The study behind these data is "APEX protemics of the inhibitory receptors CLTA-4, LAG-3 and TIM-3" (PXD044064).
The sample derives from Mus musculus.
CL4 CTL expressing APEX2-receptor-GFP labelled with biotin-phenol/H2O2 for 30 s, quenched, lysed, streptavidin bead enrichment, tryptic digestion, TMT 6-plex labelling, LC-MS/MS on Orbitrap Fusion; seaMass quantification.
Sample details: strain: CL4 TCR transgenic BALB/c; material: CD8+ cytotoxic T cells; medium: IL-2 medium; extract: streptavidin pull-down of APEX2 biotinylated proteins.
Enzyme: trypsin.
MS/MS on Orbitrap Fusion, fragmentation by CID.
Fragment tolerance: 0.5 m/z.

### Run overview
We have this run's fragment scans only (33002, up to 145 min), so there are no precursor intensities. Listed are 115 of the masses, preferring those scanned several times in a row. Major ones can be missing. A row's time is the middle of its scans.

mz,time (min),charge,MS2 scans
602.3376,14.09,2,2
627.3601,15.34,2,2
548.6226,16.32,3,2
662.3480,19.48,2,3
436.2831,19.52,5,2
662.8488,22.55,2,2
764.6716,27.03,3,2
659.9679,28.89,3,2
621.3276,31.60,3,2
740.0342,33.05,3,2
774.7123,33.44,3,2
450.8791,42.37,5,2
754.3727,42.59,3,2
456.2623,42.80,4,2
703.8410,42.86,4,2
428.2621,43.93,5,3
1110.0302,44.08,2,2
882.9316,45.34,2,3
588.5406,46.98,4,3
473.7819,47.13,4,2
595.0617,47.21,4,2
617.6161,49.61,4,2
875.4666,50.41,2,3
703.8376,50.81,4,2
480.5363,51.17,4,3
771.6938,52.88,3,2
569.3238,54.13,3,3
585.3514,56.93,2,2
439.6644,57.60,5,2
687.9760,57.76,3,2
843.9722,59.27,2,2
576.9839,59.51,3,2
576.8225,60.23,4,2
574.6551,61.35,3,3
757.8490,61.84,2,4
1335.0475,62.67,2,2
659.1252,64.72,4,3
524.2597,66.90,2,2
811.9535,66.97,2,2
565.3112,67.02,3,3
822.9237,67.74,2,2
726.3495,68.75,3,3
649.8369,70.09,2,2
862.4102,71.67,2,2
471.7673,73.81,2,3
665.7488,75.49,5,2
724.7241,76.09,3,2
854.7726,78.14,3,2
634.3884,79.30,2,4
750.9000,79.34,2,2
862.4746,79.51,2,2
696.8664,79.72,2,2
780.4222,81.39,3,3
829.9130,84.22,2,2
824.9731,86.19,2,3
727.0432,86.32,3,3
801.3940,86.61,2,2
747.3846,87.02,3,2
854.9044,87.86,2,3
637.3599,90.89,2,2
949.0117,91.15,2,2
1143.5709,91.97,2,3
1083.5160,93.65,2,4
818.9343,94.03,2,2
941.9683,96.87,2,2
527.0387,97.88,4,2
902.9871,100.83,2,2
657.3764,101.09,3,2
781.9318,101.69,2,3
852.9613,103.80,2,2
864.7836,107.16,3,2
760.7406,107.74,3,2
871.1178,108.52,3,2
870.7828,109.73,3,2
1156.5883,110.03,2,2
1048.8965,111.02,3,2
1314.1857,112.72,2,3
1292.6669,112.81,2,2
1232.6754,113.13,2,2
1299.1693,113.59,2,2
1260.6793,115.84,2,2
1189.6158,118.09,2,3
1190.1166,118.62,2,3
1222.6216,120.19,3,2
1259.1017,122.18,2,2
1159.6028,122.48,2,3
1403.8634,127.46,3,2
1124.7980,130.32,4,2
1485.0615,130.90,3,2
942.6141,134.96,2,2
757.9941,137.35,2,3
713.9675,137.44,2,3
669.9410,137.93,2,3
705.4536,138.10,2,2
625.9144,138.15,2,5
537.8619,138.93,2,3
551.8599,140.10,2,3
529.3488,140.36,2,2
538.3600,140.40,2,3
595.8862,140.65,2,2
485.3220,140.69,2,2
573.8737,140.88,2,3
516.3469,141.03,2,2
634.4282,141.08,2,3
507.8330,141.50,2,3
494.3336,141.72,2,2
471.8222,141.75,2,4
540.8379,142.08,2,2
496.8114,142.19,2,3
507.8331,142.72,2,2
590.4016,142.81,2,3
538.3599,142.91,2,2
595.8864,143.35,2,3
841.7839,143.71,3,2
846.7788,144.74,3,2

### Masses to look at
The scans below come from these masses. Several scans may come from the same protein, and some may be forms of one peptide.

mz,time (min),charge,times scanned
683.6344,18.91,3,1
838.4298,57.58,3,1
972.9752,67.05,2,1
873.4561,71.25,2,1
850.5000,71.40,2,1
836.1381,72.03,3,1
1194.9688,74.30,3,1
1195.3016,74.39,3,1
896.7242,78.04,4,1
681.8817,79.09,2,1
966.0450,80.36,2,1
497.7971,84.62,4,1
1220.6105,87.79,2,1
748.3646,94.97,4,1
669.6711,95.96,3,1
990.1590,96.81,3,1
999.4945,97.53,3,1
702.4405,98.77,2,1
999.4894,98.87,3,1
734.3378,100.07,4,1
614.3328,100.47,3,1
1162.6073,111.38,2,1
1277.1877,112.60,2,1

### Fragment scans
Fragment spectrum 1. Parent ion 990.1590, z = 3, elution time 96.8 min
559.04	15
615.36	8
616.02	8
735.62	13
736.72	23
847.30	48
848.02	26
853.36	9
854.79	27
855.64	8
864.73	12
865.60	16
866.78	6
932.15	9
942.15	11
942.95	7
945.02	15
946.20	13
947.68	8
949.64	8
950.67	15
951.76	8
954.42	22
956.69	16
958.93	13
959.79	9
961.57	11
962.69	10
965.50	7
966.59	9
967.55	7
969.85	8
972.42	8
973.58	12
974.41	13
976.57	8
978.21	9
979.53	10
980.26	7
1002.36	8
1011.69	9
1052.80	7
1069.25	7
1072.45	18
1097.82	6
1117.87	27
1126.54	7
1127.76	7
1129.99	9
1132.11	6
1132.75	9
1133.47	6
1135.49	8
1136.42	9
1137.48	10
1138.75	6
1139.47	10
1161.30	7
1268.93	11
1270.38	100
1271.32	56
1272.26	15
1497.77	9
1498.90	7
Leading candidate: (tmt)-EIETYHNLLEGGQEDFESSGAGK(tmt) (99%)
Interpreted peaks:
559.04  b7²⁺
735.62  y6
736.72  b10²⁺
864.73  y7
865.60  b5
866.78  b5+i
979.53  b15²⁺
1011.69  y8
1052.80  y18²⁺
1117.87  b17²⁺
1126.54  y9
1161.30  b18²⁺
1268.93  b21²⁺
1497.77  y13
1498.90  y13+i

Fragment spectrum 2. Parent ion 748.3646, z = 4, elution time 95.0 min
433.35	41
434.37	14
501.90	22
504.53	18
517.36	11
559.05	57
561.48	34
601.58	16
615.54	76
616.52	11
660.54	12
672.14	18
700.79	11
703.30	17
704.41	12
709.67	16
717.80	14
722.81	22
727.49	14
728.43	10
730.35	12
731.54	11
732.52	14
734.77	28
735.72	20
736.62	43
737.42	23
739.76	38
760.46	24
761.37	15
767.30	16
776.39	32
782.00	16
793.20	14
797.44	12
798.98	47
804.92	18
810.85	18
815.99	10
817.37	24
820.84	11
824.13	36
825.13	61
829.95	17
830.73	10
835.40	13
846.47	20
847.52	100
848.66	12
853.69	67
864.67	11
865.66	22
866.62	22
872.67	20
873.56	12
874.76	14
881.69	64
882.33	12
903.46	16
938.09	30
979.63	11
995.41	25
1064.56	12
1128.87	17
Compared with scan 1, this peptide measures about 21.97 Da heavier. Recurring here: scan 1's b5, b7²⁺, b10²⁺ and b15²⁺. Moved by the same mass, divided by the ion's charge: that scan's b17²⁺ to 1128.87.
Leading candidate: (tmt)-EIETYHNLLEGGQEDFESSGAGK(tmt) with a sodium ion in place of a proton (+21.982 Da); the site is not settled (90%)
Interpreted peaks:
433.35  y2
434.37  y2+i
501.90  b6²⁺
504.53  y3
559.05  b7²⁺
561.48  y4
601.58  b3
615.54  b8²⁺
672.14  b9²⁺
736.62  b10²⁺
760.46  y13²⁺
825.13  y14²⁺
847.52  b5-H2O
848.66  b5-H2O+i
865.66  b5
881.69  y15²⁺
938.09  y16²⁺
979.63  b15²⁺
995.41  y17²⁺
1128.87  b17²⁺

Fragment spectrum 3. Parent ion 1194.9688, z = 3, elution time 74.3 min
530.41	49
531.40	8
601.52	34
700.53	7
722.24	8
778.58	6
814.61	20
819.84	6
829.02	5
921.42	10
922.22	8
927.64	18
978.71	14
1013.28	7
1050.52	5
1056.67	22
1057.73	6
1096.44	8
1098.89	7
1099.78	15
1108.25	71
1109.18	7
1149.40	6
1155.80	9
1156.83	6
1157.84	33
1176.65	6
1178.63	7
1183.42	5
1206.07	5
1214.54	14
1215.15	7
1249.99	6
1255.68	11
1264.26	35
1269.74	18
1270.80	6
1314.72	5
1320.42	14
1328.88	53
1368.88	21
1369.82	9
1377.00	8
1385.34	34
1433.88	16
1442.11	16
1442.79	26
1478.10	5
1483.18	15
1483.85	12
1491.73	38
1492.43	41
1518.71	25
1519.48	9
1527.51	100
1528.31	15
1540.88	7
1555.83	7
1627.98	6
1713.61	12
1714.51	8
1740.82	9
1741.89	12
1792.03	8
Leading candidate: (tmt)-NHK(tmt)EEMSQLTGQNSGDVNVEINVAPGK(tmt) (99%)
Interpreted peaks:
530.41  y3
531.40  y3+i
601.52  y4
700.53  y5
778.58  b9²⁺
814.61  y6 or y14²⁺
829.02  b10²⁺
921.42  b12²⁺
927.64  y7
978.71  b13²⁺
1050.52  b15²⁺
1056.67  y8
1057.73  y8+i
1108.25  b16²⁺
1155.80  y9
1156.83  y9+i
1157.84  b17²⁺
1178.63  y21²⁺
1214.54  b18²⁺
1264.26  b19²⁺
1269.74  y10
1270.80  y10+i
1314.72  b7
1328.88  b20²⁺
1368.88  y11
1369.82  y11+i
1385.34  b21²⁺
1442.11  b22²⁺
1442.79  b8
1483.85  y12
1491.73  b23²⁺
1527.51  b24²⁺
1540.88  y13
1555.83  b9
1627.98  y14
1741.89  y15

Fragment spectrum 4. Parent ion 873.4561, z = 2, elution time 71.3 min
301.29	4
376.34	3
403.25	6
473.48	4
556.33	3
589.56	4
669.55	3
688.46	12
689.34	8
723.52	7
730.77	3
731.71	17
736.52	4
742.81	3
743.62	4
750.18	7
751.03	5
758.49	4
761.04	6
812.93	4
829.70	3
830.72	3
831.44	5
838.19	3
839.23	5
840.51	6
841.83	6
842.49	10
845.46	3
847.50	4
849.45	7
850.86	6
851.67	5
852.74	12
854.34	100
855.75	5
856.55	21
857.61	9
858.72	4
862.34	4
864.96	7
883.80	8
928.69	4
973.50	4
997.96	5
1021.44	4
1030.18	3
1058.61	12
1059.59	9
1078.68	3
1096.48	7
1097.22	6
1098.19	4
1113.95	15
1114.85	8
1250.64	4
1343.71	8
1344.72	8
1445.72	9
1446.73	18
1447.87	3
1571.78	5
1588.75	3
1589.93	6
Leading candidate: (tmt)-APVGFQNDVADVER (90%)
Interpreted peaks:
301.29  b1
403.25  y3
688.46  y6
723.52  y13²⁺
1058.61  b8
1059.59  b8+i
1343.71  b11
1344.72  b11+i
1445.72  y13
1571.78  b13

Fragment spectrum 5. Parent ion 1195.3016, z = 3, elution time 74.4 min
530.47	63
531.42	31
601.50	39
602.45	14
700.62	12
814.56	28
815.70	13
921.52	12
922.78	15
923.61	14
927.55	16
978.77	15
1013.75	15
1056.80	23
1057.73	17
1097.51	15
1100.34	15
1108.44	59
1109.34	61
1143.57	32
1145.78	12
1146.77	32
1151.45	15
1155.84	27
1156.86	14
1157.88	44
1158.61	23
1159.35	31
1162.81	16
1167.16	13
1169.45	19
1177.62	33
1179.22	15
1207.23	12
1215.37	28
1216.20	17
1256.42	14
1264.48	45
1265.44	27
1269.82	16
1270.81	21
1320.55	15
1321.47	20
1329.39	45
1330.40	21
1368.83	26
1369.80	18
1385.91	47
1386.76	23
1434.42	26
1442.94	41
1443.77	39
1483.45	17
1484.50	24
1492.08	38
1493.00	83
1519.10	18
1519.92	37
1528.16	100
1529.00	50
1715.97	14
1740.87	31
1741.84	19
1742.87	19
Leading candidate: (tmt)-NHK(tmt)EEMSQLTGQN(deam)SGDVNVEINVAPGK(tmt) (30%); (tmt)-N(deam)HK(tmt)EEMSQLTGQNSGDVNVEINVAPGK(tmt) (25%); (tmt)-NHK(tmt)EEMSQ(deam)LTGQNSGDVNVEINVAPGK(tmt) (15%); (tmt)-NHK(tmt)EEMSQLTGQNSGDVN(deam)VEINVAPGK(tmt) (5%); something unlisted (25%)
Too few site-determining ions to place the modification firmly.
Interpreted peaks, taking the likeliest candidate:
530.47  y3
601.50  y4
602.45  y4+i
700.62  y5
814.56  y6
815.70  y6+i
921.52  b12²⁺
1013.75  b14-H2O²⁺
1056.80  y8
1057.73  y8+i
1108.44  b16²⁺
1155.84  y9
1156.86  y9+i
1179.22  y21²⁺
1215.37  b18²⁺
1264.48  b19²⁺
1269.82  y10
1329.39  b20²⁺
1368.83  y11
1369.80  y11+i
1385.91  b21²⁺
1442.94  b22²⁺ or b8
1483.45  b23-H2O²⁺
1519.10  b24-H2O²⁺
1528.16  b24²⁺

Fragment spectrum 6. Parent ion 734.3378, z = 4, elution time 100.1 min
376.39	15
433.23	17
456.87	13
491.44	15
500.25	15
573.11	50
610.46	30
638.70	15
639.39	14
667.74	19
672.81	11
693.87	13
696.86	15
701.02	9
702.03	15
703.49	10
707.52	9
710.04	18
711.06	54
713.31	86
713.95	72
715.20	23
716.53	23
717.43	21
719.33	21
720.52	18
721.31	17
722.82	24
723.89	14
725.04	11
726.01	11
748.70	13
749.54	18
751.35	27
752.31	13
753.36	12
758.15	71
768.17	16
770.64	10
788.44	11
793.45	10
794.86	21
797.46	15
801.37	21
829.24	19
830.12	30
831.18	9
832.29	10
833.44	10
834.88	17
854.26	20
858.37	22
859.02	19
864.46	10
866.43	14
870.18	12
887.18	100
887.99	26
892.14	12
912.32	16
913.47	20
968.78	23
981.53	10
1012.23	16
Leading candidate: (tmt)-GGGGSFGYSYGGGSGGGFSASSLGGGFGGGSR (90%)
Interpreted peaks:
376.39  y4 or y9²⁺
433.23  y5
701.02  y16²⁺
711.06  b14²⁺
751.35  y9
752.31  y9+i
758.15  y18²⁺
801.37  y19²⁺
830.12  y20²⁺
858.37  y21²⁺
864.46  y10
870.18  b18²⁺
887.18  y22²⁺
912.32  b8
913.47  b19²⁺
968.78  y23²⁺
1012.23  y24²⁺

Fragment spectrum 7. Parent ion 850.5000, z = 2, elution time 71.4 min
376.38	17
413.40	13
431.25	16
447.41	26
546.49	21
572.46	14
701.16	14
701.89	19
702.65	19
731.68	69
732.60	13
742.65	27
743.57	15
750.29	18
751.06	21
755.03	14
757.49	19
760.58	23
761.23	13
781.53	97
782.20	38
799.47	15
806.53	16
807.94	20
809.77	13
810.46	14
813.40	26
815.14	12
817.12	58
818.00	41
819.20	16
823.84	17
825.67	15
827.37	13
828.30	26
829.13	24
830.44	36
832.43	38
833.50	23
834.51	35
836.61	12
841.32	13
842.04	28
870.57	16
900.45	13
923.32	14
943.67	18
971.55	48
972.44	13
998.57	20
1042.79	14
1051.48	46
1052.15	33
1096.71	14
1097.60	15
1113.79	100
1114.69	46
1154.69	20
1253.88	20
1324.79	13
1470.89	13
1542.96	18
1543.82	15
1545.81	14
Leading candidate: (tmt)-GPNC(cam)VIQGVVAK(tmt) (99%)
Interpreted peaks:
376.38  y1
447.41  y2
546.49  y3
757.49  b5
830.44  y6
870.57  b6
943.67  y7
998.57  b7
1042.79  y8
1154.69  b9
1253.88  b10
1324.79  b11

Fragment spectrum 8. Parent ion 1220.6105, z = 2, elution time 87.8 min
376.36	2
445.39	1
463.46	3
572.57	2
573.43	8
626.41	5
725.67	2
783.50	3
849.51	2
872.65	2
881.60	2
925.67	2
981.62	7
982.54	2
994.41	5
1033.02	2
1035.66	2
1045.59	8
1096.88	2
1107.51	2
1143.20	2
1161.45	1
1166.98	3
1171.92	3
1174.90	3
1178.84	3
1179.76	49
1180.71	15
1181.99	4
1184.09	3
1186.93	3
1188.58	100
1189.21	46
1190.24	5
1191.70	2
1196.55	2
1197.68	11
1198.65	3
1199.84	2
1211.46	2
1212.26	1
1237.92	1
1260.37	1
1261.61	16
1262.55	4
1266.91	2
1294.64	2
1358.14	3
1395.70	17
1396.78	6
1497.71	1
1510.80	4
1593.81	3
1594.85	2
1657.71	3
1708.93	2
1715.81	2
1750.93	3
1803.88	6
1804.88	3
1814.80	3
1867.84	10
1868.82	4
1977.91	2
Leading candidate: (tmt)-NTQPIM(ox)DTDGSYFVYSK(tmt) (99%)
Interpreted peaks:
376.36  y1
463.46  y2
573.43  b3
626.41  y3
783.50  b5
872.65  y5
1035.66  y6
1045.59  b7
1179.76  y8
1180.71  y8+i
1261.61  b9
1262.55  b9+i
1294.64  y9
1395.70  y10
1396.78  y10+i
1510.80  y11
1657.71  y12
1715.81  b13
1814.80  b14
1867.84  y14
1868.82  y14+i

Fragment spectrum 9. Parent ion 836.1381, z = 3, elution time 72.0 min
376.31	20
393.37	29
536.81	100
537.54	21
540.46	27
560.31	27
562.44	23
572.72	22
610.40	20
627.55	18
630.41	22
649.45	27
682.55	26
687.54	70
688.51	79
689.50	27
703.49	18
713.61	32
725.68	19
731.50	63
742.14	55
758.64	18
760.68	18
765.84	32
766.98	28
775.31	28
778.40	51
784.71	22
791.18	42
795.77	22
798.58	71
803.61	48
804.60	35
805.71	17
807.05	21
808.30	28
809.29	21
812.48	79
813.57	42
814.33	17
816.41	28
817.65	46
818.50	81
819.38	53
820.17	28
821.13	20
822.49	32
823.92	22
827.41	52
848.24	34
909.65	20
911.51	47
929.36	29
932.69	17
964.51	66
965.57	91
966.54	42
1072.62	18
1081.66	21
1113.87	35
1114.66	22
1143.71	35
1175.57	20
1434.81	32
Leading candidate: (tmt)-K(tmt)LPC(cam)DAPGQGLVYSGEK(tmt) (99%)
Interpreted peaks:
376.31  y1
536.81  b5²⁺
562.44  y3
572.72  b6²⁺
649.45  y4
682.55  y11²⁺ or b2-H2O
713.61  b9²⁺
742.14  b10²⁺
775.31  y13²⁺
798.58  b11²⁺
812.48  y5
813.57  y5+i
848.24  b12²⁺
911.51  y6
1072.62  b5
1081.66  y8
1143.71  b6
1434.81  y12

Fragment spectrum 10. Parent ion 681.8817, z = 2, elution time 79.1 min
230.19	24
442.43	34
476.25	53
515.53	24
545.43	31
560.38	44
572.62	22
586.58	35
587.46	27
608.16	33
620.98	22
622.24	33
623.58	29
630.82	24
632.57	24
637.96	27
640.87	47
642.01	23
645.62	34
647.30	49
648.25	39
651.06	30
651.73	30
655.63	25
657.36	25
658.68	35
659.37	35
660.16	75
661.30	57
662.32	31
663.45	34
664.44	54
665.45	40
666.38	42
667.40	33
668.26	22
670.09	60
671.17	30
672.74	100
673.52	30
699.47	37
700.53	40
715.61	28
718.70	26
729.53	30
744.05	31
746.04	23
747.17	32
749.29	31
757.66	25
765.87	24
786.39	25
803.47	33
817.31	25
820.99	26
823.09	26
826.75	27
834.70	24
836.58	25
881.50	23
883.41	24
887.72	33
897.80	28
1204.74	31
Leading candidate: unassigned

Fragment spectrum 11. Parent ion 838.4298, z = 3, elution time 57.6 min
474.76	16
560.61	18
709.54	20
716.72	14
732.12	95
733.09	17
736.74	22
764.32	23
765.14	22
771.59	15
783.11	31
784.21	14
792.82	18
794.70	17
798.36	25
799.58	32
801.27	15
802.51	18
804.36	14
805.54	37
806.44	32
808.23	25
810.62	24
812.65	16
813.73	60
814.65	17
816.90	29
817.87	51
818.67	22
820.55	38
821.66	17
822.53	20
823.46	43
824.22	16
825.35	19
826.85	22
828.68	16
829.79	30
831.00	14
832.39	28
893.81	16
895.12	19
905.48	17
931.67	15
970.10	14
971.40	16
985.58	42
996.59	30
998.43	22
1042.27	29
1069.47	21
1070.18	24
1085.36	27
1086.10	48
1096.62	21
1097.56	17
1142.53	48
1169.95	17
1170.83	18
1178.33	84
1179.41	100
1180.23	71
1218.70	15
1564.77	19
Leading candidate: (tmt)-LSSGMSRPPANAETFSC(cam)NK(tmt) isolated at M+1 (98%)
Interpreted peaks:
474.76  b7²⁺
764.32  b13²⁺ or a6
783.11  y12²⁺
832.39  precursor-H2O³⁺
970.10  y15²⁺
985.58  y6
998.43  y16²⁺
1042.27  y17²⁺
1069.47  b18²⁺
1096.62  y7-H2O
1097.56  y7-H2O+i
1142.53  b9
1564.77  y12

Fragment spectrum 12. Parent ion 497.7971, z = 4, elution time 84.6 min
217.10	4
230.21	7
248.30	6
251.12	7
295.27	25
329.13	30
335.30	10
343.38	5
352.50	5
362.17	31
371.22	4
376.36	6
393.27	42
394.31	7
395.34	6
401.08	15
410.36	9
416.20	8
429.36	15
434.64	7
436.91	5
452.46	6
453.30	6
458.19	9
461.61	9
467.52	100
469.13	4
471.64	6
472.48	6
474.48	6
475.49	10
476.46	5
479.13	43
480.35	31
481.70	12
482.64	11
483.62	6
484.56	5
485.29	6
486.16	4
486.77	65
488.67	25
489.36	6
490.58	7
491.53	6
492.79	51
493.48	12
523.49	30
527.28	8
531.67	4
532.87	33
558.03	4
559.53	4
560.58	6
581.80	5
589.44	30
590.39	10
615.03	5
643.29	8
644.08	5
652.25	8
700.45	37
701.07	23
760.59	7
Leading candidate: (tmt)-LHFK(tmt)PFGNPVFAR (99%)
Interpreted peaks:
295.27  y5²⁺
343.38  b1
393.27  y3
394.31  y3+i
410.36  b6³⁺
429.36  b7³⁺
467.52  b8³⁺
492.79  b4²⁺
532.87  b10³⁺
589.44  y5
590.39  y5+i
615.03  b6²⁺
700.45  b8²⁺
760.59  y7

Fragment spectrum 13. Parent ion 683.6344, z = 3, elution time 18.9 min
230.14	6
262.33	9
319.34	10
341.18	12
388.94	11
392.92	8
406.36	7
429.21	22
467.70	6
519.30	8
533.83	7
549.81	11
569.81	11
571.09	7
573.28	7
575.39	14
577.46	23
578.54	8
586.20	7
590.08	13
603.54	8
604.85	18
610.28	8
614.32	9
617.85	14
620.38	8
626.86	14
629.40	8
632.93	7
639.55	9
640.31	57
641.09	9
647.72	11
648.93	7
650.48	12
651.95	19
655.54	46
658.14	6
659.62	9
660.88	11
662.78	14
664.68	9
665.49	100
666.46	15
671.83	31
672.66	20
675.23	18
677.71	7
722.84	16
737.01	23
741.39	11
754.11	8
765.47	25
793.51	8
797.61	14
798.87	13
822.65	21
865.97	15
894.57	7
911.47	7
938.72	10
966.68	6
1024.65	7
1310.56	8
Leading candidate: (tmt)-GGSGGSYGGGGS(fo)GGGYGGGSGSR (20%); (tmt)-GGS(fo)GGSYGGGGSGGGYGGGSGSR (15%); something unlisted (65%)
Too few site-determining ions to place the modification firmly.
Interpreted peaks, taking the likeliest candidate:
262.33  y2
319.34  y3
406.36  y4
569.81  b12²⁺
571.09  y14²⁺
577.46  y7
578.54  y7+i
614.32  b6-H2O
617.85  b14-H2O²⁺
626.86  b14²⁺
655.54  b15²⁺
677.71  precursor-H2O³⁺
737.01  b16²⁺
765.47  b17²⁺
822.65  b19²⁺
865.97  b20²⁺
894.57  b21²⁺
911.47  y11
966.68  b10

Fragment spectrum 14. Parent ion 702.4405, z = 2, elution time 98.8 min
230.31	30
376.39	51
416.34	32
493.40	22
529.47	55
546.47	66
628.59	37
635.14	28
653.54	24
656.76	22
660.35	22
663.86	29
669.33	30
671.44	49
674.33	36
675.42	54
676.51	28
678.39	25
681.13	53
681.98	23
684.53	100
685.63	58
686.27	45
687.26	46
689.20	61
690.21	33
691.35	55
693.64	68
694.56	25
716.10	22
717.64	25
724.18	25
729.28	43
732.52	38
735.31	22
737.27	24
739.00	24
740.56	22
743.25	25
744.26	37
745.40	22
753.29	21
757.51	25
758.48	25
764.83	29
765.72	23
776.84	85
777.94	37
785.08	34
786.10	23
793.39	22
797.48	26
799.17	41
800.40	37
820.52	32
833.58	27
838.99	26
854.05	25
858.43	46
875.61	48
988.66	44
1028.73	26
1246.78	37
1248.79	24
Leading candidate: (tmt)-VELWTGIK(tmt) (45%); something unlisted (55%)
Interpreted peaks:
376.39  y1
546.47  y3
693.64  precursor-H2O²⁺
757.51  b4
833.58  y5
858.43  b5
1028.73  b7

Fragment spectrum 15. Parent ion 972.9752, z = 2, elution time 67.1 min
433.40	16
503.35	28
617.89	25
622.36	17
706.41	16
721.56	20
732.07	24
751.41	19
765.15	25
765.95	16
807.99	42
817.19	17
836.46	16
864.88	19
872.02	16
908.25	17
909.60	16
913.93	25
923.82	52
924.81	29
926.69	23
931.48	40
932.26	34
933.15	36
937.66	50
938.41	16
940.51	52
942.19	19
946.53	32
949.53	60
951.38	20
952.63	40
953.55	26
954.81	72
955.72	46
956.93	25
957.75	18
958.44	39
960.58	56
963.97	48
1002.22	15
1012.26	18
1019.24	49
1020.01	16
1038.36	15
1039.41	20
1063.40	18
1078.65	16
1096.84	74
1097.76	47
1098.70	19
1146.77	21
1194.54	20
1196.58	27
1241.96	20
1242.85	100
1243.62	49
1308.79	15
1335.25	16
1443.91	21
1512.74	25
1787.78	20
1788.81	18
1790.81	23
Leading candidate: (tmt)-GGSGGGFSASSLGGGFGGGSR (90%)
Interpreted peaks:
433.40  y5
751.41  y9
836.46  b8
951.38  y11
963.97  precursor-H2O²⁺
1038.36  y12
1063.40  b11-H2O
1194.54  b12
1196.58  y14
1308.79  b14
1512.74  b16

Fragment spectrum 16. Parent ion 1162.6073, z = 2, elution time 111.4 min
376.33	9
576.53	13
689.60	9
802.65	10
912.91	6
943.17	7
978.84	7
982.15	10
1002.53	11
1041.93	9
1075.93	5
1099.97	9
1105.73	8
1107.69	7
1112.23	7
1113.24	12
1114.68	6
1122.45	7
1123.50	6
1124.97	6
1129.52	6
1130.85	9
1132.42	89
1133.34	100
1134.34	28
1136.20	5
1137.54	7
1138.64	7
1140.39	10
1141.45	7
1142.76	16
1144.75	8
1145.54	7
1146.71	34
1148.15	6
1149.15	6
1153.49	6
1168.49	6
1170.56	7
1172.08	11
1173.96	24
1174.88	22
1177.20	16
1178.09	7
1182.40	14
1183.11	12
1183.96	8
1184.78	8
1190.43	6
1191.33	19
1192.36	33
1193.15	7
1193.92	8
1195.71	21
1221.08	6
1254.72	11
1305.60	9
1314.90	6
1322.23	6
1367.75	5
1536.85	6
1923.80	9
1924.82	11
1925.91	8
Leading candidate: QEIEC(cam)QNQEYSLLLSIK(tmt) (80%); something unlisted (20%)
Interpreted peaks:
376.33  y1
576.53  y3
689.60  y4
802.65  y5
1002.53  a8
1305.60  b10-NH3
1536.85  y11

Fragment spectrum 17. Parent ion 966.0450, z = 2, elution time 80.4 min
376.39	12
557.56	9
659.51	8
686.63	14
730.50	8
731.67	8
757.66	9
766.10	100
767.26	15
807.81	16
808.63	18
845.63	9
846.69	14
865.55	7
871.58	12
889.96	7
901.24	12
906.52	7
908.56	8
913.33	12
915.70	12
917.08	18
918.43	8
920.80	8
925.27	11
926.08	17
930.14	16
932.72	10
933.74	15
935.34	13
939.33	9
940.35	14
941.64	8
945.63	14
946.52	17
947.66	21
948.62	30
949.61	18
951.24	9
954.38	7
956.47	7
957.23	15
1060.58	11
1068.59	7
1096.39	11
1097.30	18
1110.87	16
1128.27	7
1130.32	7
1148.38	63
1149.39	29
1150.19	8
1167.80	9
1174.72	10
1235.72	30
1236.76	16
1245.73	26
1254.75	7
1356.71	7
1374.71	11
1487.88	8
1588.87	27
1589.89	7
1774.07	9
Leading candidate: (tmt)-ITLEANSQSVSVQGIR (99%)
Interpreted peaks:
557.56  b3
659.51  y6
686.63  b4
757.66  b5
845.63  y8
871.58  b6
941.64  b7-NH3
956.47  y9-NH3
957.23  precursor-H2O²⁺
1060.58  y10
1068.59  b8-H2O
1174.72  y11
1245.73  y12
1254.75  b10-H2O
1356.71  y13-H2O
1374.71  y13
1487.88  y14
1588.87  y15
1589.89  y15+i

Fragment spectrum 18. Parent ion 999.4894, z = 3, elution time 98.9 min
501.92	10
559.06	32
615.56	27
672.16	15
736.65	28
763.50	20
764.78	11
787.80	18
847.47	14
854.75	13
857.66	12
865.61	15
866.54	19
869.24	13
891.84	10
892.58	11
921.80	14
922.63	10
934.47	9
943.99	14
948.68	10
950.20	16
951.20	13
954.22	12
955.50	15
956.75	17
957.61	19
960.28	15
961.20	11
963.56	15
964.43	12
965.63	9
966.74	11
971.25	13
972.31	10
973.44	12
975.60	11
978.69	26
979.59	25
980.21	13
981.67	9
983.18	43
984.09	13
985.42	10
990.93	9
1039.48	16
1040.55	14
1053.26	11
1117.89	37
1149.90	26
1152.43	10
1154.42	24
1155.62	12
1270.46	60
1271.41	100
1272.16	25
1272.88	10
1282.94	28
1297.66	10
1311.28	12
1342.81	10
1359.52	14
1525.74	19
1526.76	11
Leading candidate: (tmt)-EIETYHNLLEGGQEDFESS(fo)GAGK(tmt) (45%); (tmt)-EIETYHNLLEGGQEDFES(fo)SGAGK(tmt) (45%); something unlisted (10%)
Too few site-determining ions to place the modification firmly.
Interpreted peaks, taking the likeliest candidate:
501.92  b6²⁺
559.06  b7²⁺
615.56  b8²⁺
672.16  b9²⁺
736.65  b10²⁺
763.50  y6 or y13²⁺
764.78  b11²⁺
847.47  b5-H2O
857.66  b13²⁺
865.61  b5
892.58  y7
1039.48  y8
1053.26  b16²⁺
1117.89  b17²⁺
1154.42  y9
1155.62  y9+i
1282.94  b21²⁺
1342.81  b9
1525.74  y13
1526.76  y13+i

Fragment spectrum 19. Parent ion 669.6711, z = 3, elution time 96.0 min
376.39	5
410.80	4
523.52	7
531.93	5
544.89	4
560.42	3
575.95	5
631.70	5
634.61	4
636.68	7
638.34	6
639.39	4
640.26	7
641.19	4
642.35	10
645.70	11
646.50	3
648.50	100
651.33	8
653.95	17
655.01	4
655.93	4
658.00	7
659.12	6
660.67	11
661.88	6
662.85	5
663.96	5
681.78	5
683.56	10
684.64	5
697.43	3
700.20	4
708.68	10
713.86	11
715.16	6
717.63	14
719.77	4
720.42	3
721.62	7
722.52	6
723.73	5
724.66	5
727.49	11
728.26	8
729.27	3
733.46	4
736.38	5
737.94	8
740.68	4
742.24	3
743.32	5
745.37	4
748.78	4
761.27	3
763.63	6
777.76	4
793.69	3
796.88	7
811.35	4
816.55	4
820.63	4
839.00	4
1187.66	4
Leading candidate: (tmt)-WWDLDNQHC(cam)FK(tmt) (99%)
Interpreted peaks:
376.39  y1
523.52  y2
645.70  y8²⁺
653.95  b8-H2O²⁺
683.56  y3
684.64  y3+i
717.63  b3
816.55  b10²⁺
820.63  y4
1187.66  b7

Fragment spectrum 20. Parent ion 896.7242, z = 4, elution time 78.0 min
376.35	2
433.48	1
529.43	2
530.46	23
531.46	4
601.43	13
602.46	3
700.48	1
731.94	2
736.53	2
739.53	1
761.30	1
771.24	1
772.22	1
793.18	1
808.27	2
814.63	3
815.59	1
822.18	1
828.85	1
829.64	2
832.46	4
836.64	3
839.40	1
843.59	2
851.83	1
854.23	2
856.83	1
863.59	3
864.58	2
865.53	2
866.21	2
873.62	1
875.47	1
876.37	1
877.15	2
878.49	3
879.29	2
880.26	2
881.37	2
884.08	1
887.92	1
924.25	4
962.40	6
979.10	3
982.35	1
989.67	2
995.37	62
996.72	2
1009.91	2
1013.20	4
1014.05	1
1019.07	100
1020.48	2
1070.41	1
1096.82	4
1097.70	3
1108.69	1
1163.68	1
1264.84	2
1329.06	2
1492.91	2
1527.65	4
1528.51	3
Leading candidate: (tmt)-NHK(tmt)EEMSQLTGQN(deam)SGDVNVEINVAPGK(tmt) (40%); (tmt)-N(deam)HK(tmt)EEMSQLTGQNSGDVNVEINVAPGK(tmt) (30%); (tmt)-NHK(tmt)EEMSQLTGQ(deam)NSGDVNVEINVAPGK(tmt) (10%); (tmt)-NHK(tmt)EEMSQ(deam)LTGQNSGDVNVEINVAPGK(tmt) (10%)
Too few site-determining ions to place the modification firmly.
Interpreted peaks, taking the likeliest candidate:
530.46  y3
531.46  y3+i
601.43  y4
602.46  y4+i
962.40  b22³⁺
979.10  b13²⁺
995.37  b23³⁺
1019.07  b24³⁺
1096.82  b5
1097.70  b5+i

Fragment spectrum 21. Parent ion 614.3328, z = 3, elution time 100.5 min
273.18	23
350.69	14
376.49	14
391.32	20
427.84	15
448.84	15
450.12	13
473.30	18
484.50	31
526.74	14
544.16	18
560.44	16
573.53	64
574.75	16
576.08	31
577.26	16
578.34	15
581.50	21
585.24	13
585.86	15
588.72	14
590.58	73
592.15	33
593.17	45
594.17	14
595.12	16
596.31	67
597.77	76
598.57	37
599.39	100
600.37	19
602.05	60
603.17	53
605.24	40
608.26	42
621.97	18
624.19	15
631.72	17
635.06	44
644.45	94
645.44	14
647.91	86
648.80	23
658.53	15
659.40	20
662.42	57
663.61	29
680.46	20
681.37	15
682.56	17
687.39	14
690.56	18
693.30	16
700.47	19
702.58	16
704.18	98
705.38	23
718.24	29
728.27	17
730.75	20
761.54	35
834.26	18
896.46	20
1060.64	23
Leading candidate: (tmt)-SMVDVLADHAGELVR (99%)
Interpreted peaks:
391.32  y7²⁺
448.84  y8²⁺
473.30  b7²⁺
484.50  y9²⁺
573.53  y5
590.58  y11²⁺
599.39  b9²⁺
635.06  b10²⁺
644.45  y6
645.44  y6+i
647.91  y12²⁺
662.42  b4
728.27  b12²⁺
761.54  b5
834.26  b14²⁺
896.46  y8
1060.64  b8

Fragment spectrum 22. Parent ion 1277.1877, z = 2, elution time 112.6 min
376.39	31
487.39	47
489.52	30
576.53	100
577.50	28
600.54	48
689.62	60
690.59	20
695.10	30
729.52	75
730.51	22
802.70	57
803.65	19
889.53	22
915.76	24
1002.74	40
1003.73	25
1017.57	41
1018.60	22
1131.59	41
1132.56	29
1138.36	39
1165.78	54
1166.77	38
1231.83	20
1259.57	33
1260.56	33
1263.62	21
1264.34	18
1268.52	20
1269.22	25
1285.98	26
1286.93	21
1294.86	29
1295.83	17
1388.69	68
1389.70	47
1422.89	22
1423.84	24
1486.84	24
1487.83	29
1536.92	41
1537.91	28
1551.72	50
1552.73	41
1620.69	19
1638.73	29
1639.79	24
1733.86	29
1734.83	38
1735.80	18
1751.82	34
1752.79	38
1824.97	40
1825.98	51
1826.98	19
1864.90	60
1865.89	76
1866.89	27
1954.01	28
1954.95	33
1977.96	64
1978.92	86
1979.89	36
Leading candidate: (tmt)-QEIEC(cam)QNQEYSLLLSIK(tmt) (99%)
Interpreted peaks:
376.39  y1
487.39  b2
489.52  y2
576.53  y3
577.50  y3+i
600.54  b3
689.62  y4
690.59  y4+i
729.52  b4
730.51  b4+i
802.70  y5
803.65  y5+i
889.53  b5
915.76  y6
1002.74  y7
1003.73  y7+i
1017.57  b6
1018.60  b6+i
1131.59  b7
1132.56  b7+i
1165.78  y8
1166.77  y8+i
1259.57  b8
1268.52  precursor-H2O²⁺
1294.86  y9
1295.83  y9+i
1388.69  b9
1389.70  b9+i
1422.89  y10
1423.84  y10+i
1536.92  y11
1537.91  y11+i
1551.72  b10
1552.73  b10+i
1620.69  b11-H2O
1638.73  b11
1639.79  b11+i
1733.86  b12-H2O
1751.82  b12
1752.79  b12+i
1824.97  y13
1825.98  y13+i
1864.90  b13
1865.89  b13+i
1954.01  y14
1954.95  y14+i
1977.96  b14
1978.92  b14+i

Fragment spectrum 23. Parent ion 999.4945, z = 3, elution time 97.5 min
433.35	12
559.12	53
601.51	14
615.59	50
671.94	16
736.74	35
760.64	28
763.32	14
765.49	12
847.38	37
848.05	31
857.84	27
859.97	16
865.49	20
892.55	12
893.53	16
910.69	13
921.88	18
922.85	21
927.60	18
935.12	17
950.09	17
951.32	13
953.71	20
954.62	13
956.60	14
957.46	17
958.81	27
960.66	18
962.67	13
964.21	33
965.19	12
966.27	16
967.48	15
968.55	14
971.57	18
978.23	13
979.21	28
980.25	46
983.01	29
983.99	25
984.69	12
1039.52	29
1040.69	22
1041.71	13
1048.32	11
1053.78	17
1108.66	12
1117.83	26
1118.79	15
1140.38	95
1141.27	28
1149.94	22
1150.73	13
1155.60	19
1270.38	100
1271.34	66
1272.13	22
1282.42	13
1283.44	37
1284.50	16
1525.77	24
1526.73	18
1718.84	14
Leading candidate: (tmt)-EIETYHNLLEGGQEDFES(fo)SGAGK(tmt) (45%); (tmt)-EIETYHNLLEGGQEDFESS(fo)GAGK(tmt) (45%)
Too few site-determining ions to place the modification firmly.
Interpreted peaks, taking the likeliest candidate:
433.35  y2
559.12  b7²⁺
601.51  b3
615.59  b8²⁺
671.94  b9²⁺
736.74  b10²⁺
763.32  y6 or y13²⁺
847.38  b5-H2O
857.84  b13²⁺
865.49  b5
892.55  y7
921.88  b14²⁺
1039.52  y8
1040.69  y8+i
1108.66  b17-H2O²⁺
1117.83  b17²⁺
1283.44  y10
1284.50  y10+i
1525.77  y13
1526.73  y13+i

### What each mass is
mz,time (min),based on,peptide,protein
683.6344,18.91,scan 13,(tmt)-GGSGGSYGGGGS(fo)GGGYGGGSGSR (only a guess),"KRT9 of Homo sapiens (or a close relative), a contaminant, if the peptide is right"
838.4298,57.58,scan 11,(tmt)-LSSGMSRPPANAETFSC(cam)NK(tmt) isolated at M+1,Smchd1
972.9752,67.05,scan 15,(tmt)-GGSGGGFSASSLGGGFGGGSR,"KRT9 of Homo sapiens (or a close relative), a contaminant"
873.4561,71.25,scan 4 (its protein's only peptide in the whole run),(tmt)-APVGFQNDVADVER,Themis (rests on one peptide)
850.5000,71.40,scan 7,(tmt)-GPNC(cam)VIQGVVAK(tmt),Smchd1
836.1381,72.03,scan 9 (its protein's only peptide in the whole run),(tmt)-K(tmt)LPC(cam)DAPGQGLVYSGEK(tmt),Ncoa3 (rests on one peptide)
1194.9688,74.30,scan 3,(tmt)-NHK(tmt)EEMSQLTGQNSGDVNVEINVAPGK(tmt),"KRT9 of Homo sapiens (or a close relative), a contaminant"
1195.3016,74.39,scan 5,(tmt)-NHK(tmt)EEMSQLTGQN(deam)SGDVNVEINVAPGK(tmt) (only a guess),"KRT9 of Homo sapiens (or a close relative), a contaminant, if the peptide is right"
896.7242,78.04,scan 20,(tmt)-NHK(tmt)EEMSQLTGQN(deam)SGDVNVEINVAPGK(tmt) (site uncertain),"KRT9 of Homo sapiens (or a close relative), a contaminant"
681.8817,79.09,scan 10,no label,-
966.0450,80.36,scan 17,(tmt)-ITLEANSQSVSVQGIR,Smchd1
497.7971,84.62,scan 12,(tmt)-LHFK(tmt)PFGNPVFAR,Smchd1
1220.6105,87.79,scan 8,(tmt)-NTQPIM(ox)DTDGSYFVYSK(tmt),Ighg1 (or a close relative)
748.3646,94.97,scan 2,"(tmt)-EIETYHNLLEGGQEDFESSGAGK(tmt) plus a sodium ion in place of a proton (+21.982 Da), site not determined","KRT9 of Homo sapiens (or a close relative), a contaminant"
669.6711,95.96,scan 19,(tmt)-WWDLDNQHC(cam)FK(tmt),Wdr3
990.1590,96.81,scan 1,(tmt)-EIETYHNLLEGGQEDFESSGAGK(tmt),"KRT9 of Homo sapiens (or a close relative), a contaminant"
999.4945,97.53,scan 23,(tmt)-EIETYHNLLEGGQEDFES(fo)SGAGK(tmt) (site uncertain),"KRT9 of Homo sapiens (or a close relative), a contaminant"
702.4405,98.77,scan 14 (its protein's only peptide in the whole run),(tmt)-VELWTGIK(tmt) (only a guess),"Selenoh, if the peptide is right (rests on one peptide)"
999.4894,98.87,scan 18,(tmt)-EIETYHNLLEGGQEDFESS(fo)GAGK(tmt) (site uncertain),"KRT9 of Homo sapiens (or a close relative), a contaminant"
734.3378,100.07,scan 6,(tmt)-GGGGSFGYSYGGGSGGGFSASSLGGGFGGGSR,"KRT9 of Homo sapiens (or a close relative), a contaminant"
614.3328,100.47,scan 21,(tmt)-SMVDVLADHAGELVR,Runx3
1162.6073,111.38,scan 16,QEIEC(cam)QNQEYSLLLSIK(tmt) (uncertain),"KRT9 of Homo sapiens (or a close relative), a contaminant, if the peptide is right"
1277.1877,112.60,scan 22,(tmt)-QEIEC(cam)QNQEYSLLLSIK(tmt),"KRT9 of Homo sapiens (or a close relative), a contaminant"

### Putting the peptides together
- Scans 1, 2, 3, 6, 15, 18, 20, 22 and 23: 5 peptides of Keratin, type I cytoskeletal 9 (KRT9, P35527, Homo sapiens), a common contaminant. These scans cover residues 64-95, 291-317, 428-444 and 450-472 of its 623 residues. Scans 5, 13 and 16 may belong here too.
- Scans 7, 11, 12 and 17: 4 peptides of Structural maintenance of chromosomes flexible hinge domain-containing protein 1 (Smchd1, Q6P5D8). These scans cover residues 880-891, 1209-1224, 1418-1436 and 1800-1812 of its 2007 residues.